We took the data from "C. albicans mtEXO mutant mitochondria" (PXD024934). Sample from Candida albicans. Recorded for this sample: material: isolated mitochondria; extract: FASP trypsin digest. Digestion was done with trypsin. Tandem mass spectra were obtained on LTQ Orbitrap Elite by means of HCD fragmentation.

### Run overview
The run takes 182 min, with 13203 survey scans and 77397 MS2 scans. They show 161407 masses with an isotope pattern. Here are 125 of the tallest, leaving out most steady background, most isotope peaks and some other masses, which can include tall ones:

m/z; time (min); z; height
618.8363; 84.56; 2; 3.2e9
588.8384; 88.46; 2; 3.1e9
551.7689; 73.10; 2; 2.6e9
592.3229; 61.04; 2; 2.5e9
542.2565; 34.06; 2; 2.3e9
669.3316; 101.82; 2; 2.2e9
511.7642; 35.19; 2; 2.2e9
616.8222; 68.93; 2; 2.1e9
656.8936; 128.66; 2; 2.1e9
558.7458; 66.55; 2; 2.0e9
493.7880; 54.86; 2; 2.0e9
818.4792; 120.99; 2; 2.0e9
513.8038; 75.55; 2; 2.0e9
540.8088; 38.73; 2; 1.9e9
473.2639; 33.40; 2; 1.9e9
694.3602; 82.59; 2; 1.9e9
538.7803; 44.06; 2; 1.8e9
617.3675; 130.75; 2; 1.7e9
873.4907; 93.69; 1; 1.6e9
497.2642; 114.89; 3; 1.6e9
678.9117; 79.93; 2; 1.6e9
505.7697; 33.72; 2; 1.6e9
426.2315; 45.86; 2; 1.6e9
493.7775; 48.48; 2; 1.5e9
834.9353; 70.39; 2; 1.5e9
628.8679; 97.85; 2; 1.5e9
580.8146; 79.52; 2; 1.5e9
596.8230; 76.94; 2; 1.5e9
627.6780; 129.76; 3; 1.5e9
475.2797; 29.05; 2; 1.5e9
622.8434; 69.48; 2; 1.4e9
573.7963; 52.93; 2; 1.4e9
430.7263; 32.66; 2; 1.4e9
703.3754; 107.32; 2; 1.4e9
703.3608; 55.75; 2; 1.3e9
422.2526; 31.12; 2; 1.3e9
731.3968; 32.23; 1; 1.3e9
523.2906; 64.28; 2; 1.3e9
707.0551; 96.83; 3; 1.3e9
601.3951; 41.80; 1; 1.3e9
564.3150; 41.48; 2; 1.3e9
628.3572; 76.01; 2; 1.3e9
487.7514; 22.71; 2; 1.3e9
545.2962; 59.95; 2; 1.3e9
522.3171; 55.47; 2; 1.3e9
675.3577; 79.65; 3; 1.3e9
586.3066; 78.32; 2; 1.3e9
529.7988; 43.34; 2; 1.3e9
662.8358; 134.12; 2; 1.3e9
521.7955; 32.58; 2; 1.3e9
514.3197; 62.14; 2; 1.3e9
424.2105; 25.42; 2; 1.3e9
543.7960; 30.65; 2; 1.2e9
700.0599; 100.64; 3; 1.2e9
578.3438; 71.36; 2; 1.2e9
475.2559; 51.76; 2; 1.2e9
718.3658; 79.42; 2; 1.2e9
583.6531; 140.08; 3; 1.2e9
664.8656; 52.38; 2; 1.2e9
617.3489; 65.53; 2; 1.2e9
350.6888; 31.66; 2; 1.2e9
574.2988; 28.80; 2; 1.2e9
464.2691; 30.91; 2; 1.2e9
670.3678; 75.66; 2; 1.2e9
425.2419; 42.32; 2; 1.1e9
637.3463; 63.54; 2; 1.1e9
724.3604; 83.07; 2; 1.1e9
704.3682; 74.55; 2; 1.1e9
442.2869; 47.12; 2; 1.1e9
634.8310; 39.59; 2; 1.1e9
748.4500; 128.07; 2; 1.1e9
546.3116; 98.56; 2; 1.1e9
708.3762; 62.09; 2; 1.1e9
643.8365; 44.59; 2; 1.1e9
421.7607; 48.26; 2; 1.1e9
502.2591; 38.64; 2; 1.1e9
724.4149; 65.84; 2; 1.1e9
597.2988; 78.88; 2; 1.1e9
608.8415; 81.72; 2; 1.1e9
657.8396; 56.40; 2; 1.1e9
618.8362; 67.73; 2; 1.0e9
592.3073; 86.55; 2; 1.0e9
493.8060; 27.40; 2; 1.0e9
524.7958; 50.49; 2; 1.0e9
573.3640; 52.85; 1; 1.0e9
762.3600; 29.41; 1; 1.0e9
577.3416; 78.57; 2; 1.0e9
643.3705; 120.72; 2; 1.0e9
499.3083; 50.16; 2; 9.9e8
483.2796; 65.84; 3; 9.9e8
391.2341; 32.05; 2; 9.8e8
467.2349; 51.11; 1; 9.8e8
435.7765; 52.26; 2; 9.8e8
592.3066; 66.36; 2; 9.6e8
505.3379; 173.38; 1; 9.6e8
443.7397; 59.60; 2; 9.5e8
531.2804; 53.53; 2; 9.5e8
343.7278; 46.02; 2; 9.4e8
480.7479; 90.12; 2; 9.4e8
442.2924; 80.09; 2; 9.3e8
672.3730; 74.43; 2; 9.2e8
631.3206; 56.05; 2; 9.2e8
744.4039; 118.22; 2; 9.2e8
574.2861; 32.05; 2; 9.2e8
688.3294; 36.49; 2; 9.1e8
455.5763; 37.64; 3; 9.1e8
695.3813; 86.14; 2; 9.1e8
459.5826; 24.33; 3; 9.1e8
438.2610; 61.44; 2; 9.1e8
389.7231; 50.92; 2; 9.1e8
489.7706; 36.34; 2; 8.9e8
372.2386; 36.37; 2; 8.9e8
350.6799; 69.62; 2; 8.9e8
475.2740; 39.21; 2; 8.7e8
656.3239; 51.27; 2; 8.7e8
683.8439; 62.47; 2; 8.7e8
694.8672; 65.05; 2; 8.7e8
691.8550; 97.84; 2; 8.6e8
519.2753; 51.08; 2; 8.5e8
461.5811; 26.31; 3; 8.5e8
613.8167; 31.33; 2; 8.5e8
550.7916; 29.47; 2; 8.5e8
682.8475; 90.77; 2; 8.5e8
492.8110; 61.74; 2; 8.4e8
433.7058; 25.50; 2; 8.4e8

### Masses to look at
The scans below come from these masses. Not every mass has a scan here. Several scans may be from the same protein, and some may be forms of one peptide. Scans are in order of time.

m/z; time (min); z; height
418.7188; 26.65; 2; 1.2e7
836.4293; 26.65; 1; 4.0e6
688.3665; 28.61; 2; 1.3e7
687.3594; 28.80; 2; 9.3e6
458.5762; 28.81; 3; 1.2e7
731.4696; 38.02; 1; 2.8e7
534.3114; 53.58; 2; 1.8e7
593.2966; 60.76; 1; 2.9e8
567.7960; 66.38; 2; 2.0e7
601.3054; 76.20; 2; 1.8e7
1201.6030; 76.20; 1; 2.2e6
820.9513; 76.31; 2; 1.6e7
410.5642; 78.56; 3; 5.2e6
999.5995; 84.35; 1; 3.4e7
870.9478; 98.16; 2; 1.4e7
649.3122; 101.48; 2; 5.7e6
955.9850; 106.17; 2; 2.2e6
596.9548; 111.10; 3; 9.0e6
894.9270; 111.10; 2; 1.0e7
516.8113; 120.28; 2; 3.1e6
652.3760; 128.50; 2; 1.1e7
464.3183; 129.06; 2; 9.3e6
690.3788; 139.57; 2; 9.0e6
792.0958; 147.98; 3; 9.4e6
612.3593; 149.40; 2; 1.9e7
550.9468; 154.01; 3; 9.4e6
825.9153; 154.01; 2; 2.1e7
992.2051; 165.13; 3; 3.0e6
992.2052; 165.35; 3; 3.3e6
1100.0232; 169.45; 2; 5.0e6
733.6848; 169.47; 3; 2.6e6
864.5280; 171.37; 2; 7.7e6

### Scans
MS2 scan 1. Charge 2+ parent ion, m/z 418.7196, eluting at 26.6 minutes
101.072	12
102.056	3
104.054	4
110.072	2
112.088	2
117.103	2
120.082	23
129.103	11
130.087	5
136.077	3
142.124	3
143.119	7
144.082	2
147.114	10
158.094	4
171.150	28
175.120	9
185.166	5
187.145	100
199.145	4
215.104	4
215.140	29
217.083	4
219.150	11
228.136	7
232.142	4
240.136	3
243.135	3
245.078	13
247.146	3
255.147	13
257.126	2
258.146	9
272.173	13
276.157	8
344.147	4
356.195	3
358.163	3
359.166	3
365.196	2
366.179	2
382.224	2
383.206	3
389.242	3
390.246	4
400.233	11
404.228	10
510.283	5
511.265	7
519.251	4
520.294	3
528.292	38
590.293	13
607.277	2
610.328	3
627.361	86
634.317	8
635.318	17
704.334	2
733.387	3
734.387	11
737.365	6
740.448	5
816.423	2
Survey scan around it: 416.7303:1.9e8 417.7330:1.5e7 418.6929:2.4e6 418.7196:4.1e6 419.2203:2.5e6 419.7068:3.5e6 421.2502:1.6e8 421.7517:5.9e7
Fragment ions: 112.088 = imm. R-NH3, 120.082 = imm. F, 158.094 = y1-NH3, 175.120 = y1, 219.150 = a2, 247.146 = b2, 404.228 = y4, 519.251 = y5, 590.293 = y6, 737.365 = y7
Best hit: VFADAASR (prob. 85%)
From: Nucleoporin NUP188 (NUP188, A0A1D8PEL3)

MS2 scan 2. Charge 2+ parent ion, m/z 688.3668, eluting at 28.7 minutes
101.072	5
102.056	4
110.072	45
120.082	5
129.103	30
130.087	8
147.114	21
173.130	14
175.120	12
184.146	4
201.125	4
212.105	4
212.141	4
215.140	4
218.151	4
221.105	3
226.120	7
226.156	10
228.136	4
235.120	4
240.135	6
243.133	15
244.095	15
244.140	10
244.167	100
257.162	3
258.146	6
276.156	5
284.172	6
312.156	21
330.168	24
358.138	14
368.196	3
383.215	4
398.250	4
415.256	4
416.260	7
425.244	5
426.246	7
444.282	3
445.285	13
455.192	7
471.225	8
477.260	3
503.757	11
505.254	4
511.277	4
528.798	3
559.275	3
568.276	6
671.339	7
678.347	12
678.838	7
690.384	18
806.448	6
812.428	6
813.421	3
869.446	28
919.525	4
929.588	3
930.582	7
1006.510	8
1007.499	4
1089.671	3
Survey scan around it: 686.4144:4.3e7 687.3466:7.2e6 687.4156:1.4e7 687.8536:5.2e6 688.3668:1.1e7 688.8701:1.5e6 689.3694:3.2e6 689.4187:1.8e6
Fragment ions: 102.056 = imm. E, 110.072 = imm. H, 120.082 = imm. F, 129.103 = y1-H2O, 130.087 = y1-NH3, 147.114 = y1, 258.146 = y2-H2O, 276.156 = y2, 455.192 = b4, 528.798 = y9++, 568.276 = b5, 678.347 = y6, 678.838 = prec-NH3++, 806.448 = y7, 919.525 = y8
Best hit: TSEHLKPSAFEK picked at isotope +2 (prob. 99%)
From: Nucleoporin NUP188 (NUP188, A0A1D8PEL3)

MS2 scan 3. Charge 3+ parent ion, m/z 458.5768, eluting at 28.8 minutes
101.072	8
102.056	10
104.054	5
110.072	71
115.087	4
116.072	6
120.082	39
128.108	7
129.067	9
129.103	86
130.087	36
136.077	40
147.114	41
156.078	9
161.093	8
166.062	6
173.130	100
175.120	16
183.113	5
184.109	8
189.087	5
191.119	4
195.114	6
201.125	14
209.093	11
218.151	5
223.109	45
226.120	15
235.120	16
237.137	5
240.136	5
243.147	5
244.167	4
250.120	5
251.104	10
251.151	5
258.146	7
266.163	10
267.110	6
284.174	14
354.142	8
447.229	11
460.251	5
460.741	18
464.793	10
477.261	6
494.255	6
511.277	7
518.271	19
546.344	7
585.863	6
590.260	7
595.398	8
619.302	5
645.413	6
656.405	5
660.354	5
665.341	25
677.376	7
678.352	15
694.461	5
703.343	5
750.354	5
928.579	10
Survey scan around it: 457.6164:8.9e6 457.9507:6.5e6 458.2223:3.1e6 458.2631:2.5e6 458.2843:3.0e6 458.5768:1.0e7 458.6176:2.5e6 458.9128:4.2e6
Fragment ions: 102.056 = imm. E, 110.072 = imm. H, 120.082 = imm. F, 129.103 = y1-H2O, 130.087 = y1-NH3, 147.114 = y1, 161.093 = a2, 189.087 = b2, 258.146 = y2-H2O, 354.142 = internal-SEH, 494.255 = y4, 678.352 = y6
Best hit: TSEHLKPSAFEK (prob. 90%)
From: Nucleoporin NUP188 (NUP188, A0A1D8PEL3)

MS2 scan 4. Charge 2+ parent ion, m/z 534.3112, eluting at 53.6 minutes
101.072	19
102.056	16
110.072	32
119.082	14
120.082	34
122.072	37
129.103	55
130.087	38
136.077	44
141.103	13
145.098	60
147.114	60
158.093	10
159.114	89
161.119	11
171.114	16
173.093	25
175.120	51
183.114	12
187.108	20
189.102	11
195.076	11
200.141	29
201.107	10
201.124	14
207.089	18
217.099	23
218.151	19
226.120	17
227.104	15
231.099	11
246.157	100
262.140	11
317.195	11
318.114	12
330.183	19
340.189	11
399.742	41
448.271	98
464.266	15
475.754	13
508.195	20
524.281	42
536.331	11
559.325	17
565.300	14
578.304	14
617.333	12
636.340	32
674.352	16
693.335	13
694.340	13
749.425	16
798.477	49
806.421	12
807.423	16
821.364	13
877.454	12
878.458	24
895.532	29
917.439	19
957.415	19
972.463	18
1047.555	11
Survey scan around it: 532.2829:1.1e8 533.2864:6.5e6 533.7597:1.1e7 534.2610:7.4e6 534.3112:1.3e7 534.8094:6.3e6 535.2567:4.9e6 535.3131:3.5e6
Fragment ions: 101.072 = imm. Q, 102.056 = imm. E, 129.103 = y1-H2O, 130.087 = y1-NH3, 145.098 = a2, 147.114 = y1, 173.093 = b2, 399.742 = y7++, 448.271 = y8++, 565.300 = internal-PPQLE, 636.340 = internal-PPQLEA, 798.477 = y7, 895.532 = y8
Best hit: TAPPQLEAIK (prob. 85%)
From: Nucleoporin NUP188 (NUP188, A0A1D8PEL3)

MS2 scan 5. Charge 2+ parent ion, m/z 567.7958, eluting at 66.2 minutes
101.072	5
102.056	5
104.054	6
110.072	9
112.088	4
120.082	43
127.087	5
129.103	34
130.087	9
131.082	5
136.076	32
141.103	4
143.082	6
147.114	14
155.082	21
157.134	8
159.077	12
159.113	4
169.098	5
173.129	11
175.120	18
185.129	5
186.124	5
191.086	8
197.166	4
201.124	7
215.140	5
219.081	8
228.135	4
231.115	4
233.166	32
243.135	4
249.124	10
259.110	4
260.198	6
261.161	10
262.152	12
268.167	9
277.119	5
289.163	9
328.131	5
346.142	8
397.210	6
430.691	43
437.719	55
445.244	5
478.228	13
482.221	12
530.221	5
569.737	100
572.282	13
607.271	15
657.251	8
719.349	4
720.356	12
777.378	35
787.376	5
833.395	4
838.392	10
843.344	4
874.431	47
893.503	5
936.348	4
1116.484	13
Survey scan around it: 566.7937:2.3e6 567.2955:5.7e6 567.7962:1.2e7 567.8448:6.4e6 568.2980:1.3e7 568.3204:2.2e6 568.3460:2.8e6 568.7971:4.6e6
Fragment ions: 102.056 = imm. E, 112.088 = imm. R-NH3, 120.082 = imm. F, 175.120 = y1, 233.166 = a2, 261.161 = b2, 262.152 = y2, 268.167 = internal-PGL, 397.210 = internal-PGLE, 437.719 = y8++, 478.228 = y4, 607.271 = y5, 720.356 = y6, 777.378 = y7, 874.431 = y8
Best hit: IFPGLESESR (prob. 99%)
From: Nucleoporin NUP188 (NUP188, A0A1D8PEL3)

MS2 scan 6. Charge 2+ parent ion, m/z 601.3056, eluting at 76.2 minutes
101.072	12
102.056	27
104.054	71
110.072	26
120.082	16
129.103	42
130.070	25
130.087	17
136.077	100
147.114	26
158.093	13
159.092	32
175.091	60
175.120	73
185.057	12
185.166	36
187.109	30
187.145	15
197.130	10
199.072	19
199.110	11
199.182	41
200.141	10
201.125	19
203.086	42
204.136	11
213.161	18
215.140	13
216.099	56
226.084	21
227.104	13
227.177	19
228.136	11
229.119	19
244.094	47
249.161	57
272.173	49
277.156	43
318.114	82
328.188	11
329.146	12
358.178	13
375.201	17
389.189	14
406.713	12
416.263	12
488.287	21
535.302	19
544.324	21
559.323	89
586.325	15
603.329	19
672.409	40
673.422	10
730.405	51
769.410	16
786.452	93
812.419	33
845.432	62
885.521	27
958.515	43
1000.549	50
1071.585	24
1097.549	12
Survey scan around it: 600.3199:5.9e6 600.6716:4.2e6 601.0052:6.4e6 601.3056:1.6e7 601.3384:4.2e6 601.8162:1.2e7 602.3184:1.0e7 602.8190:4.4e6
Fragment ions: 101.072 = imm. Q, 102.056 = imm. E, 158.093 = y1-NH3, 159.092 = imm. W, 175.120 = y1, 216.099 = a2, 226.084 = b2-H2O, 244.094 = b2, 416.263 = y3, 544.324 = y4, 730.405 = y5, 845.432 = y6, 958.515 = y7
Best hit: NELDWQQIR (prob. 99%)
From: Nucleoporin NUP188 (NUP188, A0A1D8PEL3)
Likely interfering peptide: MADVNIALAER, charge 2, m/z 601.82; its peaks: 203.086 = b2, 318.114 = b3, 375.201 = y3, 488.287 = y4, 559.323 = y5, 672.409 = y6, 786.452 = y7, 885.521 = y8, 1000.549 = y9, 1071.585 = y10

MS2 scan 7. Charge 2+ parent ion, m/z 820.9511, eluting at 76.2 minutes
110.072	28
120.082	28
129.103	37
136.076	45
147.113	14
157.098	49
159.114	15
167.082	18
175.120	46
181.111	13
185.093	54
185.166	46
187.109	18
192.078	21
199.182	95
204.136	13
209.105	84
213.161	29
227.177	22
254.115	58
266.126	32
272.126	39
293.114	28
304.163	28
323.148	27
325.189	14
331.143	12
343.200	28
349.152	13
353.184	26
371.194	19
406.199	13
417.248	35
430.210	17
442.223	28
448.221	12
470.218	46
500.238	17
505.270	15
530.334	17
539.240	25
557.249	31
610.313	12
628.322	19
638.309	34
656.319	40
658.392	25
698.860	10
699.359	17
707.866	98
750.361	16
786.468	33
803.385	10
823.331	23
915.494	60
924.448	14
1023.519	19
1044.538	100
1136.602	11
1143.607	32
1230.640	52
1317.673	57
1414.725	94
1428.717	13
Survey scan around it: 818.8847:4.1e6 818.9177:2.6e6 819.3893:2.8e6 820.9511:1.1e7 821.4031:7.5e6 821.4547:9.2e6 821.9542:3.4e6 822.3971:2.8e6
Fragment ions: 175.120 = y1, 199.182 = a2, 227.177 = b2, 254.115 = internal-PSS-H2O, 272.126 = internal-PSS, 304.163 = y2, 371.194 = internal-PSSV, 417.248 = y3, 500.238 = internal-PSSVE, 530.334 = y4, 658.392 = y5, 698.860 = y12-H2O++, 699.359 = y12-NH3++, 707.866 = y12++, 915.494 = y7, 1044.538 = y8, 1143.607 = y9, 1230.640 = y10, 1317.673 = y11, 1414.725 = y12
Best hit: IIPSSVEEQQIIER (prob. 99%)
From: Nucleoporin NUP188 (NUP188, A0A1D8PEL3)

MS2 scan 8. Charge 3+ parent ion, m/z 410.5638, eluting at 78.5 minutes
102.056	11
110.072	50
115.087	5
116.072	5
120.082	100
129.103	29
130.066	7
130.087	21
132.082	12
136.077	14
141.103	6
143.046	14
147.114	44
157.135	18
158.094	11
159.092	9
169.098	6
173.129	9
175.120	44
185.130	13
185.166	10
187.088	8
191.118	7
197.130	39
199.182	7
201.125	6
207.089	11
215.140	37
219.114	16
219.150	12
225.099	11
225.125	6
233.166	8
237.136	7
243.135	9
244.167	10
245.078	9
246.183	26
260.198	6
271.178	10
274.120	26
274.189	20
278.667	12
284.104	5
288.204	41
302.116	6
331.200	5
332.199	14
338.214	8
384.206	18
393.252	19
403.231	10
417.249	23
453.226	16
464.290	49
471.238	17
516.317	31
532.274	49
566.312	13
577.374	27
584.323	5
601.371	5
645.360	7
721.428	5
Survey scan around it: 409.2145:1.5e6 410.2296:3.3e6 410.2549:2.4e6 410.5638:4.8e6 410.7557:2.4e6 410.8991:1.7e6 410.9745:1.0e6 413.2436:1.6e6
Fragment ions: 102.056 = imm. E, 110.072 = imm. H, 120.082 = imm. F, 158.094 = y1-NH3, 175.120 = y1, 219.150 = a2, 271.178 = y2-NH3, 288.204 = y2, 384.206 = b3, 417.249 = y3, 453.226 = b4-H2O, 471.238 = b4, 532.274 = y4, 566.312 = b5-H2O, 584.323 = b5, 645.360 = y5
Best hit: FVHSLIDEIR picked at isotope +1 (prob. 99%)
From: Nucleoporin NUP188 (NUP188, A0A1D8PEL3)

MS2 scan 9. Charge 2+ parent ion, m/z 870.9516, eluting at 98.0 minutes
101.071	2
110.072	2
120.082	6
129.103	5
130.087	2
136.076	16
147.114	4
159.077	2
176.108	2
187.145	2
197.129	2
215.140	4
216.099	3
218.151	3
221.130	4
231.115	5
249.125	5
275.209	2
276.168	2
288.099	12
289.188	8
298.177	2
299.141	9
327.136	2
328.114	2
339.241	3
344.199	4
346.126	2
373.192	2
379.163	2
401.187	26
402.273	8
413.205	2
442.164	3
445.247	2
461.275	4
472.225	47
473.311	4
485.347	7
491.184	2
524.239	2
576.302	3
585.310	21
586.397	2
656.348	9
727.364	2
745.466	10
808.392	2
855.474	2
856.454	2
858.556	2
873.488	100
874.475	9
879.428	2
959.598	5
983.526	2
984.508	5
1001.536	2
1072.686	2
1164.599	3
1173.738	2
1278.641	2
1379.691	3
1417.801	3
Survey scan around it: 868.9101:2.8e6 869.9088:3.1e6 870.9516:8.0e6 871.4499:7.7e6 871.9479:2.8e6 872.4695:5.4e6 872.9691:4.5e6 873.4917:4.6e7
Fragment ions: 101.071 = imm. Q, 120.082 = imm. F, 129.103 = y1-H2O, 130.087 = y1-NH3, 136.076 = imm. Y, 147.114 = y1, 221.130 = a2, 231.115 = b2-H2O, 249.125 = b2, 344.199 = b3-H2O, 445.247 = b4-H2O, 461.275 = y4, 576.302 = y5, 856.454 = y8-NH3, 983.526 = y9-H2O, 984.508 = y9-NH3, 1001.536 = y9, 1164.599 = y10, 1278.641 = y11, 1379.691 = y12
Best hit: FTITNYQPSLDSNLK (prob. 99%)
From: Nucleoporin NUP188 (NUP188, A0A1D8PEL3)

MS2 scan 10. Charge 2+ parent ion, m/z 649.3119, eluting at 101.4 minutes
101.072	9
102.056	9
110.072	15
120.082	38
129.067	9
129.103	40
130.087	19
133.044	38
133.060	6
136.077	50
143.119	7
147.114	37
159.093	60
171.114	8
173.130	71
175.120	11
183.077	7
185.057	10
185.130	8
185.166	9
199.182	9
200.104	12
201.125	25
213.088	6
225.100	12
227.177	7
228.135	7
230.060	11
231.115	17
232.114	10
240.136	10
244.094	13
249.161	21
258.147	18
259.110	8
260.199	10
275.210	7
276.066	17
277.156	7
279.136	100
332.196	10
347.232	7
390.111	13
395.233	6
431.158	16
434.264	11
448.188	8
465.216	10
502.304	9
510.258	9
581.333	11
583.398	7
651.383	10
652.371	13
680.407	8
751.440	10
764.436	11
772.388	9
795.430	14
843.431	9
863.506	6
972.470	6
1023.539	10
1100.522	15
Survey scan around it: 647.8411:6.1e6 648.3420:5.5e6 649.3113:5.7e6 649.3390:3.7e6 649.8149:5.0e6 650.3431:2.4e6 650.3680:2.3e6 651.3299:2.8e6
Fragment ions: 120.082 = imm. F, 129.103 = y1-H2O, 130.087 = y1-NH3, 133.044 = a1, 147.114 = y1, 260.199 = y2, 276.066 = b2, 347.232 = y3, 390.111 = b3, 434.264 = y4, 581.333 = y5, 680.407 = y6, 795.430 = y7
Best hit: C(cam)DNLDVFSSLK (prob. 99%)
From: Nucleoporin NUP188 (NUP188, A0A1D8PEL3)

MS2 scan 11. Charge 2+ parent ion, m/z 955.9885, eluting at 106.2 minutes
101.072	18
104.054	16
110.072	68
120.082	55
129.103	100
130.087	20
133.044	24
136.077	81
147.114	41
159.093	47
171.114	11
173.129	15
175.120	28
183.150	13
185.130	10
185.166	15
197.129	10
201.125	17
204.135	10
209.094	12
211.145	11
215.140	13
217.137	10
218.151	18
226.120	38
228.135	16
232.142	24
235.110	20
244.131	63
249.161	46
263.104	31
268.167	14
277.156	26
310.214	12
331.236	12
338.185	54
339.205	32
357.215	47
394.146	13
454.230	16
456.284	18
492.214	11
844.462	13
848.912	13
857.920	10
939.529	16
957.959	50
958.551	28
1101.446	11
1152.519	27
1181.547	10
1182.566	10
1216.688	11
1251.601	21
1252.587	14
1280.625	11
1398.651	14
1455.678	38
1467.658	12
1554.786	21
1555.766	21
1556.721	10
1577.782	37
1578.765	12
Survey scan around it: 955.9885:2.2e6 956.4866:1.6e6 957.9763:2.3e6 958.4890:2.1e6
Fragment ions: 120.082 = imm. F, 129.103 = y1-H2O, 130.087 = y1-NH3, 147.114 = y1, 201.125 = y2-NH3, 218.151 = y2, 226.120 = b2-H2O, 244.131 = b2, 331.236 = y3, 339.205 = b3-H2O, 357.215 = b3, 456.284 = b4, 1152.519 = y10, 1251.601 = y11, 1398.651 = y12, 1455.678 = y13
Best hit: DKIVGFVNSDEFNDLAK (prob. 90%)
From: Nucleoporin NUP188 (NUP188, A0A1D8PEL3)

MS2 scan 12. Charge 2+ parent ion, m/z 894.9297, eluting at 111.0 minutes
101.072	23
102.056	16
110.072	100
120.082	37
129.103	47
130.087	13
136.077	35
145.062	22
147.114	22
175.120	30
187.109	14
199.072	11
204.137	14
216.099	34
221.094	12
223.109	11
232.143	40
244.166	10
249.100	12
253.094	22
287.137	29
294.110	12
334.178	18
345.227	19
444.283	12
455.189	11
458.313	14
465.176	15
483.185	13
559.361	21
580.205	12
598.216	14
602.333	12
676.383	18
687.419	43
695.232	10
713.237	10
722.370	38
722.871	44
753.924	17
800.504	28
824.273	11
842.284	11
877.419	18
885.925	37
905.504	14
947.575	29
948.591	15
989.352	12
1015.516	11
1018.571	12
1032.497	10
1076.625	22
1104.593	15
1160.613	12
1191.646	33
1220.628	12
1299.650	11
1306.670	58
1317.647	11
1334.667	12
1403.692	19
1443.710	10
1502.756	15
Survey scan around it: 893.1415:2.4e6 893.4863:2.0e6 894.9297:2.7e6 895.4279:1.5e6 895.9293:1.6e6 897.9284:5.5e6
Fragment ions: 101.072 = imm. Q, 102.056 = a1, 110.072 = imm. H, 120.082 = imm. F, 175.120 = y1, 199.072 = b2-H2O, 232.143 = y2, 253.094 = internal-HD, 345.227 = y3, 455.189 = a4, 458.313 = y4, 465.176 = b4-H2O, 483.185 = b4, 559.361 = y5, 580.205 = b5-H2O, 598.216 = b5, 687.419 = y6, 695.232 = b6-H2O, 713.237 = b6, 722.370 = y12++, 722.871 = y12++ iso1, 800.504 = y7, 824.273 = b7-H2O, 842.284 = b7, 885.925 = prec-H2O++, 947.575 = y8, 989.352 = b8, 1076.625 = y9, 1191.646 = y10, 1306.670 = y11
Best hit: ESEHDDEFIQTLIGR (prob. 99%)
From: Nucleoporin NUP188 (NUP188, A0A1D8PEL3)

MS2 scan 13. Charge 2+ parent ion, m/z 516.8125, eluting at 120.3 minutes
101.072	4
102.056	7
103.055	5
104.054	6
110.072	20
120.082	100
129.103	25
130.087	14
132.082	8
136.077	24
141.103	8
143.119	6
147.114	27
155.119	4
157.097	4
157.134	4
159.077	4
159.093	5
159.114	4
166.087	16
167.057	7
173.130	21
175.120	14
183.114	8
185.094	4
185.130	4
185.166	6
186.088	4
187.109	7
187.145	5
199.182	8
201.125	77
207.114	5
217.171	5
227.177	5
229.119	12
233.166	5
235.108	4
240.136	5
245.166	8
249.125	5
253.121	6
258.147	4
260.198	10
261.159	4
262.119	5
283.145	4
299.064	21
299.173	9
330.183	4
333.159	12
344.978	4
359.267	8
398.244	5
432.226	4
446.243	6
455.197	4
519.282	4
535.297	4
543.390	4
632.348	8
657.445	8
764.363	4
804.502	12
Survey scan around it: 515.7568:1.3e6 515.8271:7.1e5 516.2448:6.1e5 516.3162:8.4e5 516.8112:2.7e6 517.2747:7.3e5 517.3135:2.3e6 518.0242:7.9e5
Fragment ions: 120.082 = imm. F, 129.103 = y1-H2O, 130.087 = y1-NH3, 147.114 = y1, 201.125 = a2, 229.119 = b2, 260.198 = y2, 299.173 = internal-NAI, 333.159 = internal-FNA, 359.267 = y3, 398.244 = internal-NAIV, 446.243 = internal-LFNA, 543.390 = y5, 804.502 = y7
Best hit: DLFNAIVIK (prob. 75%)
From: Nucleoporin NUP188 (NUP188, A0A1D8PEL3), if the peptide is right

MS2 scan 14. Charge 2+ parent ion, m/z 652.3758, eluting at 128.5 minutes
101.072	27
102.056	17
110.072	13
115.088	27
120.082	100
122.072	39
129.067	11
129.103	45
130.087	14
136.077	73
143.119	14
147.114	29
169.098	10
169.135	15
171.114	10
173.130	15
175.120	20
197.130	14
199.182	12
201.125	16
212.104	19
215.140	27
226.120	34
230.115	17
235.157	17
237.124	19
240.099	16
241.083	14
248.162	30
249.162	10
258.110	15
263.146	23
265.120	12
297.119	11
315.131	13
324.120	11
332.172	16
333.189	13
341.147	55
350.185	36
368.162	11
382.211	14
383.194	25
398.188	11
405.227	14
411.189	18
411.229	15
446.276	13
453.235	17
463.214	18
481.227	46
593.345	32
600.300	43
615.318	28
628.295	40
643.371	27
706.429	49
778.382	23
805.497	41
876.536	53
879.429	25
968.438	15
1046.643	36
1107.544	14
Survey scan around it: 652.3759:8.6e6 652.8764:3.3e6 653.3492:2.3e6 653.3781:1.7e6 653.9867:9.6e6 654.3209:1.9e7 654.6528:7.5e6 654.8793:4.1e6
Fragment ions: 101.072 = a1, 102.056 = imm. E, 120.082 = imm. F, 175.120 = y1, 230.115 = a2, 240.099 = b2-H2O, 241.083 = b2-NH3, 258.110 = b2, 297.119 = b3-H2O, 315.131 = b3, 333.189 = y3, 411.189 = b4-NH3, 446.276 = y4, 593.345 = y5, 643.371 = prec-H2O++, 706.429 = y6, 805.497 = y7, 876.536 = y8, 1046.643 = y10
Best hit: QEGLAVLFITGR (prob. 99%)
From: Nucleoporin NUP188 (NUP188, A0A1D8PEL3)

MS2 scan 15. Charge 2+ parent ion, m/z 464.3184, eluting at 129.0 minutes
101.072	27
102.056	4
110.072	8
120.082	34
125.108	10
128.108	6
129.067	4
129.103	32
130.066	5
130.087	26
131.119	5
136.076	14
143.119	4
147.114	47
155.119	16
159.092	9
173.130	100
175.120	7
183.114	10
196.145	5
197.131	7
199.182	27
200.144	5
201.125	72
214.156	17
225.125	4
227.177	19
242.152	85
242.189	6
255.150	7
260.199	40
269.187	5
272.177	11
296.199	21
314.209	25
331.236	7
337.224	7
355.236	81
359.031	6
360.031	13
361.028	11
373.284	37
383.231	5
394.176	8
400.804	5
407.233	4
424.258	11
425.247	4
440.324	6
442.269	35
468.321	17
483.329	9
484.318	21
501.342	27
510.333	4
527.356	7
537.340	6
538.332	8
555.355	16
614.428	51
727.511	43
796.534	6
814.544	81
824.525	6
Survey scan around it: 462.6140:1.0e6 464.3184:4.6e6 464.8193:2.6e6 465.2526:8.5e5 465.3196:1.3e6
Fragment ions: 101.072 = imm. Q, 129.103 = y1-H2O, 130.087 = y1-NH3, 147.114 = y1, 173.130 = a2, 183.114 = b2-H2O, 199.182 = internal-LL-CO, 201.125 = b2, 214.156 = internal-LQ-CO, 227.177 = internal-LL, 242.152 = internal-LQ, 242.189 = y2-H2O, 260.199 = y2, 296.199 = b3-H2O, 314.209 = b3, 355.236 = internal-LLQ, 373.284 = y3, 442.269 = internal-SLLQ, 468.321 = internal-LLQI, 483.329 = y4-H2O, 484.318 = y4-NH3, 501.342 = y4, 527.356 = a5, 537.340 = b5-H2O, 538.332 = b5-NH3, 555.355 = b5, 614.428 = y5, 727.511 = y6, 796.534 = y7-H2O, 814.544 = y7
Best hit: LSLLQILK (prob. 99%)
From: Nucleoporin NUP188 (NUP188, A0A1D8PEL3)

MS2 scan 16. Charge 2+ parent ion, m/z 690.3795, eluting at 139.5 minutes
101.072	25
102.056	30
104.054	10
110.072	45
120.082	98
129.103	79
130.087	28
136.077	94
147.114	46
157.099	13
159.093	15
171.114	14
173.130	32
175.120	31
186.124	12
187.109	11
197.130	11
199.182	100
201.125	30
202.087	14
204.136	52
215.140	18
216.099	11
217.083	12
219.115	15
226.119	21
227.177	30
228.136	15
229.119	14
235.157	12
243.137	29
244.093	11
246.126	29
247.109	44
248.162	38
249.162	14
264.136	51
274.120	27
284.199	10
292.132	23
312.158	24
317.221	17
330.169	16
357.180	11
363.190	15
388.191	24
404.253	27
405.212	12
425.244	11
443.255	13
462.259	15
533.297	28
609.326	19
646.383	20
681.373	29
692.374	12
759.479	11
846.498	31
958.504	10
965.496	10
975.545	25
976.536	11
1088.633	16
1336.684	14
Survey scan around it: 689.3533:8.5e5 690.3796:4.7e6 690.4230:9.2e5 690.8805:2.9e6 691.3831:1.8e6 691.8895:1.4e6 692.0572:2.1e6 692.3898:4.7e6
Fragment ions: 101.072 = a1, 102.056 = imm. E, 129.103 = y1-H2O, 130.087 = y1-NH3, 136.077 = imm. Y, 147.114 = y1, 186.124 = y2-H2O, 187.109 = y2-NH3, 204.136 = y2, 264.136 = a2, 274.120 = b2-H2O, 292.132 = b2, 312.158 = internal-LES-H2O, 317.221 = y3, 330.169 = internal-LES, 388.191 = b3-NH3, 404.253 = y4, 443.255 = internal-LESL, 533.297 = y5, 646.383 = y6, 681.373 = prec-H2O++, 846.498 = y8, 958.504 = b8-H2O, 975.545 = y9, 1088.633 = y10
Best hit: QYLESLIESIGK (prob. 99%)
From: a variant or close relative of Nucleoporin NUP188 (NUP188, A0A1D8PEL3)

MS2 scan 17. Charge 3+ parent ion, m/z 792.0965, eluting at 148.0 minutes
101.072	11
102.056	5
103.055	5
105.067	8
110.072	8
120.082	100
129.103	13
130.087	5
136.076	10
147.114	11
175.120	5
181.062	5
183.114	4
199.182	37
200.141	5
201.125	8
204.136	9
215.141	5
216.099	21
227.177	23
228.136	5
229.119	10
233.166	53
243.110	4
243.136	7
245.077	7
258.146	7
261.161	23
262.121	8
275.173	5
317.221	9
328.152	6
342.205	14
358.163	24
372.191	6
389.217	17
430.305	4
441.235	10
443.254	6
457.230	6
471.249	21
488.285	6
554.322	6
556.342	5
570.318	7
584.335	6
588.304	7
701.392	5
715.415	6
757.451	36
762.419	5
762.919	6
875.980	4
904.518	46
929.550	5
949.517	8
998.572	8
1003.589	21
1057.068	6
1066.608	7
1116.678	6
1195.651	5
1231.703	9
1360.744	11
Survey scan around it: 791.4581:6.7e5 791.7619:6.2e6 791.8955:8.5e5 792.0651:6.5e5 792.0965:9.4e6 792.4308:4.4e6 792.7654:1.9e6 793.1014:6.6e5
Fragment ions: 101.072 = imm. Q, 102.056 = imm. E, 110.072 = imm. H, 120.082 = imm. F, 129.103 = y1-H2O, 130.087 = y1-NH3, 147.114 = y1, 183.114 = internal-LS-H2O, 200.141 = internal-NL-CO, 201.125 = internal-LS, 215.141 = internal-TI, 216.099 = internal-SQ, 228.136 = internal-NL, 233.166 = a2, 243.110 = internal-NQ, 243.136 = internal-LE, 258.146 = y2-NH3, 261.161 = b2, 262.121 = internal-FN, 275.173 = y2, 372.191 = y3-NH3, 389.217 = y3, 488.285 = y4, 715.415 = y6, 762.419 = y13++, 762.919 = y13++ iso1, 875.980 = y15++, 929.550 = y8, 949.517 = y16++, 1057.068 = y18++, 1066.608 = y9, 1195.651 = y10
Best hit: FLSQFNLSQLEHTINLVNQK picked at isotope +1 (prob. 99%)
From: Nucleoporin NUP188 (NUP188, A0A1D8PEL3)

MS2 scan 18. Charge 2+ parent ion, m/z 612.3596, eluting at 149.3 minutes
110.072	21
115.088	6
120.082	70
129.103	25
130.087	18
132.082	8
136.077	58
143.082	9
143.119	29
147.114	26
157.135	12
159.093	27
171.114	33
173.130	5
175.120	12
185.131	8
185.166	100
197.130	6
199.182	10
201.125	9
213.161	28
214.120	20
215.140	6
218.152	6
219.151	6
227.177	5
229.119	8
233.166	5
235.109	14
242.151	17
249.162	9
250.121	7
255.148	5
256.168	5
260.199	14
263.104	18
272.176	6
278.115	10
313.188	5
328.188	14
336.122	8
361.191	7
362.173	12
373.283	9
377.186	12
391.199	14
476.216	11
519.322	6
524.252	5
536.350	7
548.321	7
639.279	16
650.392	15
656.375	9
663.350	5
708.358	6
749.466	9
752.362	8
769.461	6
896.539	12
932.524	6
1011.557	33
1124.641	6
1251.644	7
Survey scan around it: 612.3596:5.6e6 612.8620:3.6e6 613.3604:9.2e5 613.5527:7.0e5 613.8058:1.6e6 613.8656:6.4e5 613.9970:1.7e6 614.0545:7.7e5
Fragment ions: 120.082 = imm. F, 129.103 = y1-H2O, 130.087 = y1-NH3, 136.077 = imm. Y, 147.114 = y1, 185.166 = a2, 199.182 = internal-LL-CO, 201.125 = internal-LD-CO, 213.161 = b2, 214.120 = internal-VN, 227.177 = internal-LL, 229.119 = internal-LD, 235.109 = internal-DF-CO, 250.121 = internal-NY-CO, 260.199 = y2, 263.104 = internal-DF, 278.115 = internal-NY, 328.188 = b3, 361.191 = internal-FVN, 362.173 = internal-DFV, 373.283 = y3, 377.186 = internal-VNY, 391.199 = internal-NYL, 476.216 = internal-DFVN, 519.322 = y4-NH3, 524.252 = internal-FVNY, 536.350 = y4, 650.392 = y5, 749.466 = y6, 896.539 = y7, 1011.557 = y8, 1124.641 = y9
Best hit: VLDFVNYLLK (prob. 99%)
From: Nucleoporin NUP188 (NUP188, A0A1D8PEL3)

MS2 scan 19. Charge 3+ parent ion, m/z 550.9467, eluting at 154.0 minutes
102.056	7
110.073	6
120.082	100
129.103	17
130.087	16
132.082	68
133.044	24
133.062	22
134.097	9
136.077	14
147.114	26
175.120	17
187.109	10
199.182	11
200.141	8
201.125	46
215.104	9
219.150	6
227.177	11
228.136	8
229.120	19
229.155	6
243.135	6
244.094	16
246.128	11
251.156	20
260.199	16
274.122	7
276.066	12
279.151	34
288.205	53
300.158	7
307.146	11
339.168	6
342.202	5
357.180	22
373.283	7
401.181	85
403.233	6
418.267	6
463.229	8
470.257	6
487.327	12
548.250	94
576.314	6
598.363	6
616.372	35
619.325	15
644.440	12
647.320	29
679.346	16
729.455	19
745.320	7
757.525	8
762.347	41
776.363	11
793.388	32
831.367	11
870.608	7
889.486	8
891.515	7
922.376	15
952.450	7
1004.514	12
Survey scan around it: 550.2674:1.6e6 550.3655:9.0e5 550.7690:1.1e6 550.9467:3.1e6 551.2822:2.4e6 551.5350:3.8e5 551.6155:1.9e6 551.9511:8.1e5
Fragment ions: 102.056 = imm. E, 120.082 = imm. F, 129.103 = y1-H2O, 130.087 = y1-NH3, 133.044 = imm. C(cam), 147.114 = y1, 187.109 = internal-VD-CO, 199.182 = internal-LL-CO, 200.141 = internal-NL-CO, 215.104 = internal-VD, 227.177 = internal-LL, 228.136 = internal-NL, 243.135 = internal-IE, 244.094 = internal-EN, 246.128 = internal-C(cam)I-CO, 260.199 = y2, 274.122 = internal-C(cam)I, 276.066 = internal-DC(cam), 339.168 = internal-IEN-H2O, 357.180 = internal-IEN, 373.283 = y3, 401.181 = b3, 487.327 = y4, 548.250 = b4, 598.363 = y5-H2O, 616.372 = y5, 619.325 = a5, 647.320 = b5, 729.455 = y6, 745.320 = b6-NH3, 762.347 = b6, 889.486 = y7, 922.376 = b7, 1004.514 = y8
Best hit: REDFVDC(cam)IENLLK (prob. 99%)
From: Nucleoporin NUP188 (NUP188, A0A1D8PEL3)

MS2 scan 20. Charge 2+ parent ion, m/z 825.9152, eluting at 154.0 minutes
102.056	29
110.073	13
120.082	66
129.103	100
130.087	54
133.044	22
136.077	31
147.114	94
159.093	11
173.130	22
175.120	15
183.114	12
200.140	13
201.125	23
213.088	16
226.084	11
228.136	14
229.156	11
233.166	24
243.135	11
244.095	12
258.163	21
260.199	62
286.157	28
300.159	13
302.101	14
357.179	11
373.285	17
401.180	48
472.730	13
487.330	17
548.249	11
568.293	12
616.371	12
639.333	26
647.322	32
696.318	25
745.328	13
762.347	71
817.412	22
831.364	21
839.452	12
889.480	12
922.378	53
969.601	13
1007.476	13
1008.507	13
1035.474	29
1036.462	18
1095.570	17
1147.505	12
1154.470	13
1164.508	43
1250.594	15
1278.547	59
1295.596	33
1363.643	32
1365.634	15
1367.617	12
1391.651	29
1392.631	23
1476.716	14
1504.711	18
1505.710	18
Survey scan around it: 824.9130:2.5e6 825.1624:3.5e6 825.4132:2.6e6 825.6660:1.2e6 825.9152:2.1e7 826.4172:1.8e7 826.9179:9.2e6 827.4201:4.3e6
Same neutral mass as scan 19, in a different charge state and at about the same time. Recurring here: scan 19's b6, b7, y1, y2, y3, y4, y5 and y7.
Fragment ions: 102.056 = imm. E, 120.082 = imm. F, 129.103 = y1-H2O, 130.087 = y1-NH3, 133.044 = imm. C(cam), 147.114 = y1, 200.140 = internal-NL-CO, 226.084 = internal-EN-H2O, 228.136 = internal-NL, 243.135 = internal-IE, 244.095 = internal-EN, 260.199 = y2, 286.157 = b2, 357.179 = internal-IEN, 373.285 = y3, 401.180 = b3, 487.330 = y4, 548.249 = b4, 616.371 = y5, 647.322 = b5, 696.318 = b11++, 745.328 = b6-NH3, 762.347 = b6, 817.412 = prec-NH3++, 889.480 = y7, 922.378 = b7, 1035.474 = b8, 1164.508 = b9, 1278.547 = b10, 1363.643 = a11, 1391.651 = b11, 1476.716 = y12-H2O, 1504.711 = b12, 1505.710 = b12 iso1
Best hit: REDFVDC(cam)IENLLK (prob. 99%)
From: Nucleoporin NUP188 (NUP188, A0A1D8PEL3)

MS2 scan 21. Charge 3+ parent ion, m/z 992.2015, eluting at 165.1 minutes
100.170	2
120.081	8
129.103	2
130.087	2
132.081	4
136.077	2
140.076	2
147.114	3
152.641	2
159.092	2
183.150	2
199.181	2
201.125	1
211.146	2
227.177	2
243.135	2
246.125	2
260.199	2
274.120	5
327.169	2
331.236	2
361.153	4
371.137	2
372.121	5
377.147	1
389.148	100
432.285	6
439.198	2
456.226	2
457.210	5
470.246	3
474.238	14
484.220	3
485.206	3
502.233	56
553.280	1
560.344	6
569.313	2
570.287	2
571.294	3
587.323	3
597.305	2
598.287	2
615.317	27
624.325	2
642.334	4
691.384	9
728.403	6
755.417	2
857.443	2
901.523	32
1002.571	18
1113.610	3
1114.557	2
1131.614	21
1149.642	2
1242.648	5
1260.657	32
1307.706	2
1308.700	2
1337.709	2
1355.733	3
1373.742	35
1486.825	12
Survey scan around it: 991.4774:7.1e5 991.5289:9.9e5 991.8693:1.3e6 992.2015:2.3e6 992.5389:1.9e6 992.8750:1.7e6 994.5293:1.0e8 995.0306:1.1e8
Fragment ions: 120.081 = imm. F, 129.103 = y1-H2O, 130.087 = y1-NH3, 136.077 = imm. Y, 147.114 = y1, 260.199 = y2, 1242.648 = y22-NH3++
Best hit: YVIPFFQFGTDVLIKC(cam)ASVQEAISLK picked at isotope +1 (prob. 30%)

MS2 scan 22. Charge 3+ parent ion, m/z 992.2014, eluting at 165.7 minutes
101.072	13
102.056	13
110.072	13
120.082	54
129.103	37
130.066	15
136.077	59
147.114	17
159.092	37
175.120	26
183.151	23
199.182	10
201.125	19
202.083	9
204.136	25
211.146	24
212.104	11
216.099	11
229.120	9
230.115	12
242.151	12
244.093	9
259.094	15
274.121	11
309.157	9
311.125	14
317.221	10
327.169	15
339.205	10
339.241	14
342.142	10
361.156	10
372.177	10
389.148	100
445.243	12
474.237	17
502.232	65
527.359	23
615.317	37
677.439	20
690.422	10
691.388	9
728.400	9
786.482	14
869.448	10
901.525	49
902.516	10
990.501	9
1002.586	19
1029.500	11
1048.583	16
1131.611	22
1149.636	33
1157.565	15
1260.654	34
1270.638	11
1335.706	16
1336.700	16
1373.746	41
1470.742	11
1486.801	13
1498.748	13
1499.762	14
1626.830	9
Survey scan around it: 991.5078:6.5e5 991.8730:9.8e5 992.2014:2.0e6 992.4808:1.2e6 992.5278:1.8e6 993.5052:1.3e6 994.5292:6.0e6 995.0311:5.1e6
Fragment ions: 101.072 = imm. Q, 120.082 = imm. F, 136.077 = imm. Y, 159.092 = imm. W, 175.120 = y1, 202.083 = b2, 309.157 = internal-QPT-H2O, 327.169 = internal-QPT, 339.205 = internal-PIQ, 339.241 = internal-PLK, 342.142 = b4-H2O, 677.439 = internal-PLKPIQ, 786.482 = y7, 901.525 = y8, 1048.583 = y9, 1131.611 = y10-H2O, 1149.636 = y10, 1335.706 = y11, 1336.700 = y11 iso1, 1498.748 = y12, 1499.762 = y12 iso1, 1626.830 = y13
Best hit: SNTGLPLKPIQPTQYWTFDNALSLLR picked at isotope +1 (prob. 65%); else SNTGLPLKPIQ(deam)PTQYWTFDNALSLLR (prob. 20%)
From: Nucleoporin NUP188 (NUP188, A0A1D8PEL3)

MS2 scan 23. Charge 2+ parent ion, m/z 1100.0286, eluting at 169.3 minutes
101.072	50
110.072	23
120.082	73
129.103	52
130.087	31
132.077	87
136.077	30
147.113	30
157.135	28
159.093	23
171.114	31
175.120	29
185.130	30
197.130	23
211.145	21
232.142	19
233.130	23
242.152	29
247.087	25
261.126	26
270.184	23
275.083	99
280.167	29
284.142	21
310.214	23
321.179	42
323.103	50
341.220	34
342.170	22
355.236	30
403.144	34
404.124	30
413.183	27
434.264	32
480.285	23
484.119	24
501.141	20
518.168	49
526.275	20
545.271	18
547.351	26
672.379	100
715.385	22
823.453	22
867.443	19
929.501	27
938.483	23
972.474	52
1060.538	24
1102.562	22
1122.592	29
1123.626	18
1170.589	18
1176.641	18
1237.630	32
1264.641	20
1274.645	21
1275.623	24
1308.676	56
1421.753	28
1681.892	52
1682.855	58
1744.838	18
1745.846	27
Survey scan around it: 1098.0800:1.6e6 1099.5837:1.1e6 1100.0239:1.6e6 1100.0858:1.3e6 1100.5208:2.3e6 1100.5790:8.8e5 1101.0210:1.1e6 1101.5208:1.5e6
Fragment ions: 101.072 = imm. Q, 120.082 = imm. F, 129.103 = y1-H2O, 130.087 = y1-NH3, 136.077 = imm. Y, 147.113 = y1, 247.087 = a2, 275.083 = b2, 321.179 = y3, 403.144 = b3, 404.124 = internal-C(cam)QD, 434.264 = y4, 501.141 = b4-NH3, 518.168 = b4, 547.351 = y5, 823.453 = y7, 938.483 = y8, 1122.592 = y10, 1237.630 = y11, 1308.676 = y12, 1421.753 = y13, 1681.892 = y15
Best hit: NC(cam)QDPYLADALDEFLLSSK (prob. 99%)
From: Nucleoporin NUP188 (NUP188, A0A1D8PEL3)

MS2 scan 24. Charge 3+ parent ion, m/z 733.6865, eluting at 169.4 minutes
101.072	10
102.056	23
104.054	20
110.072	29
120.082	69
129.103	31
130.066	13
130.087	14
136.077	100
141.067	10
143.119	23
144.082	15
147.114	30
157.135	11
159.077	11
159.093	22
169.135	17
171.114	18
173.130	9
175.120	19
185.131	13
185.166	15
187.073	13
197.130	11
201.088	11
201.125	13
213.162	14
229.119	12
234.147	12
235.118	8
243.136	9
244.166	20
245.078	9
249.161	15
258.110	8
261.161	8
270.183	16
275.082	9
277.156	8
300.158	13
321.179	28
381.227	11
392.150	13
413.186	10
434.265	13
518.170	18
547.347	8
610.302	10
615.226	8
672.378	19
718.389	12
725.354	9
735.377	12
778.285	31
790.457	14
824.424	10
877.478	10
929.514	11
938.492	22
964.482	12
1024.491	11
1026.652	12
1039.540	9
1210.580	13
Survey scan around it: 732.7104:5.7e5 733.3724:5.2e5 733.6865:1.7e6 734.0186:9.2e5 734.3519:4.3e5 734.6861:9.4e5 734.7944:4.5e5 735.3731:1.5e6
The same neutral mass as scan 23, in a different charge state and at about the same time. Shared peaks include scan 23's b2, b4, y1, y3, y4, y5 and y8.
Fragment ions: 101.072 = imm. Q, 102.056 = imm. E, 120.082 = imm. F, 129.103 = y1-H2O, 130.087 = y1-NH3, 136.077 = imm. Y, 147.114 = y1, 234.147 = y2, 258.110 = internal-ADA, 275.082 = b2, 300.158 = internal-LAD, 321.179 = y3, 392.150 = internal-DEF, 434.265 = y4, 518.170 = b4, 547.347 = y5, 615.226 = b5, 778.285 = b6, 938.492 = y8
Best hit: NC(cam)QDPYLADALDEFLLSSK (prob. 99%)
From: Nucleoporin NUP188 (NUP188, A0A1D8PEL3)

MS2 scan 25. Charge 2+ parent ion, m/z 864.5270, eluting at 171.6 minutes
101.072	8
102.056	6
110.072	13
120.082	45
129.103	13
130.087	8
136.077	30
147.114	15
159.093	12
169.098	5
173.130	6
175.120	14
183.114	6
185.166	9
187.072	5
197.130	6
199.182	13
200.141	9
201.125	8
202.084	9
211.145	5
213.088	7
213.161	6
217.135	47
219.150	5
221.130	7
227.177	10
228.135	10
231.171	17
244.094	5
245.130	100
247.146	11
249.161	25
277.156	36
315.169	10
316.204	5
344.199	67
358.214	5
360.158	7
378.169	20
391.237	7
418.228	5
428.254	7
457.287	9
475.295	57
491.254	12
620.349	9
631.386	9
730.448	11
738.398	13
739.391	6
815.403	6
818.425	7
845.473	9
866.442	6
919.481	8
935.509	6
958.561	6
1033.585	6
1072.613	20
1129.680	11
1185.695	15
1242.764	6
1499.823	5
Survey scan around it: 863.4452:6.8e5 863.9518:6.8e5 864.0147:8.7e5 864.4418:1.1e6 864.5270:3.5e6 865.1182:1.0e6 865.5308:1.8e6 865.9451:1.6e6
Fragment ions: 102.056 = imm. E, 175.120 = y1, 199.182 = a2, 227.177 = b2, 428.254 = b4, 631.386 = y5, 730.448 = y6, 845.473 = y7, 958.561 = y8, 1072.613 = y9, 1185.695 = y10, 1499.823 = y13
Best hit: LLSNLLNLDVLETIR picked at isotope +2 (prob. 90%)
From: Nucleoporin NUP188 (NUP188, A0A1D8PEL3)

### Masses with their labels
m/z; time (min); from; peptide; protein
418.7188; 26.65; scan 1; VFADAASR; NUP188
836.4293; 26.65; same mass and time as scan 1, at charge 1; VFADAASR; NUP188
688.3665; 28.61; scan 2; TSEHLKPSAFEK picked at isotope +2; NUP188
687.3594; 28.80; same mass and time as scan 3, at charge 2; TSEHLKPSAFEK; NUP188
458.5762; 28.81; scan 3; TSEHLKPSAFEK; NUP188
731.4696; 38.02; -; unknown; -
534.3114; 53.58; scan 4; TAPPQLEAIK; NUP188
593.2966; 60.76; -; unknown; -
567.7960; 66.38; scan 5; IFPGLESESR; NUP188
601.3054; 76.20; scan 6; NELDWQQIR; NUP188
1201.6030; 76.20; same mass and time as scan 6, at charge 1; NELDWQQIR; NUP188
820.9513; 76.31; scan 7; IIPSSVEEQQIIER; NUP188
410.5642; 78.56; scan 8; FVHSLIDEIR picked at isotope +1; NUP188
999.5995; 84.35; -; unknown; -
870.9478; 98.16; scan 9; FTITNYQPSLDSNLK; NUP188
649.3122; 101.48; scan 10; C(cam)DNLDVFSSLK; NUP188
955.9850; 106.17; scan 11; DKIVGFVNSDEFNDLAK; NUP188
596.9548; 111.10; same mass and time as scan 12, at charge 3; ESEHDDEFIQTLIGR; NUP188
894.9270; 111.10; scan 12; ESEHDDEFIQTLIGR; NUP188
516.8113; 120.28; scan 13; DLFNAIVIK (uncertain); NUP188, if the peptide is right
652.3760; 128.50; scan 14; QEGLAVLFITGR; NUP188
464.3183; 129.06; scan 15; LSLLQILK; NUP188
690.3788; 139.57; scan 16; QYLESLIESIGK; a variant or close relative of NUP188
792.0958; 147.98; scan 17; FLSQFNLSQLEHTINLVNQK picked at isotope +1; NUP188
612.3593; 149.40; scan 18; VLDFVNYLLK; NUP188
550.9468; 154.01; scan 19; REDFVDC(cam)IENLLK; NUP188
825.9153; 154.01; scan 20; REDFVDC(cam)IENLLK; NUP188
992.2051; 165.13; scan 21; YVIPFFQFGTDVLIKC(cam)ASVQEAISLK picked at isotope +1 (only a guess); -
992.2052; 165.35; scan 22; SNTGLPLKPIQPTQYWTFDNALSLLR picked at isotope +1 (uncertain); NUP188
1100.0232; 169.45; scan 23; NC(cam)QDPYLADALDEFLLSSK; NUP188
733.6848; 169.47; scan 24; NC(cam)QDPYLADALDEFLLSSK; NUP188
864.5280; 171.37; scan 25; LLSNLLNLDVLETIR picked at isotope +2; NUP188

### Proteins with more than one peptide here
- Scans 1, 2, 3, 4, 5, 6, 7, 8, 9, 10, 11, 12, 14, 15, 16, 17, 18, 19, 20, 22, 23, 24 and 25: 20 peptides of Nucleoporin NUP188 (NUP188, A0A1D8PEL3) or of its close relatives. Scan 13 may belong here too.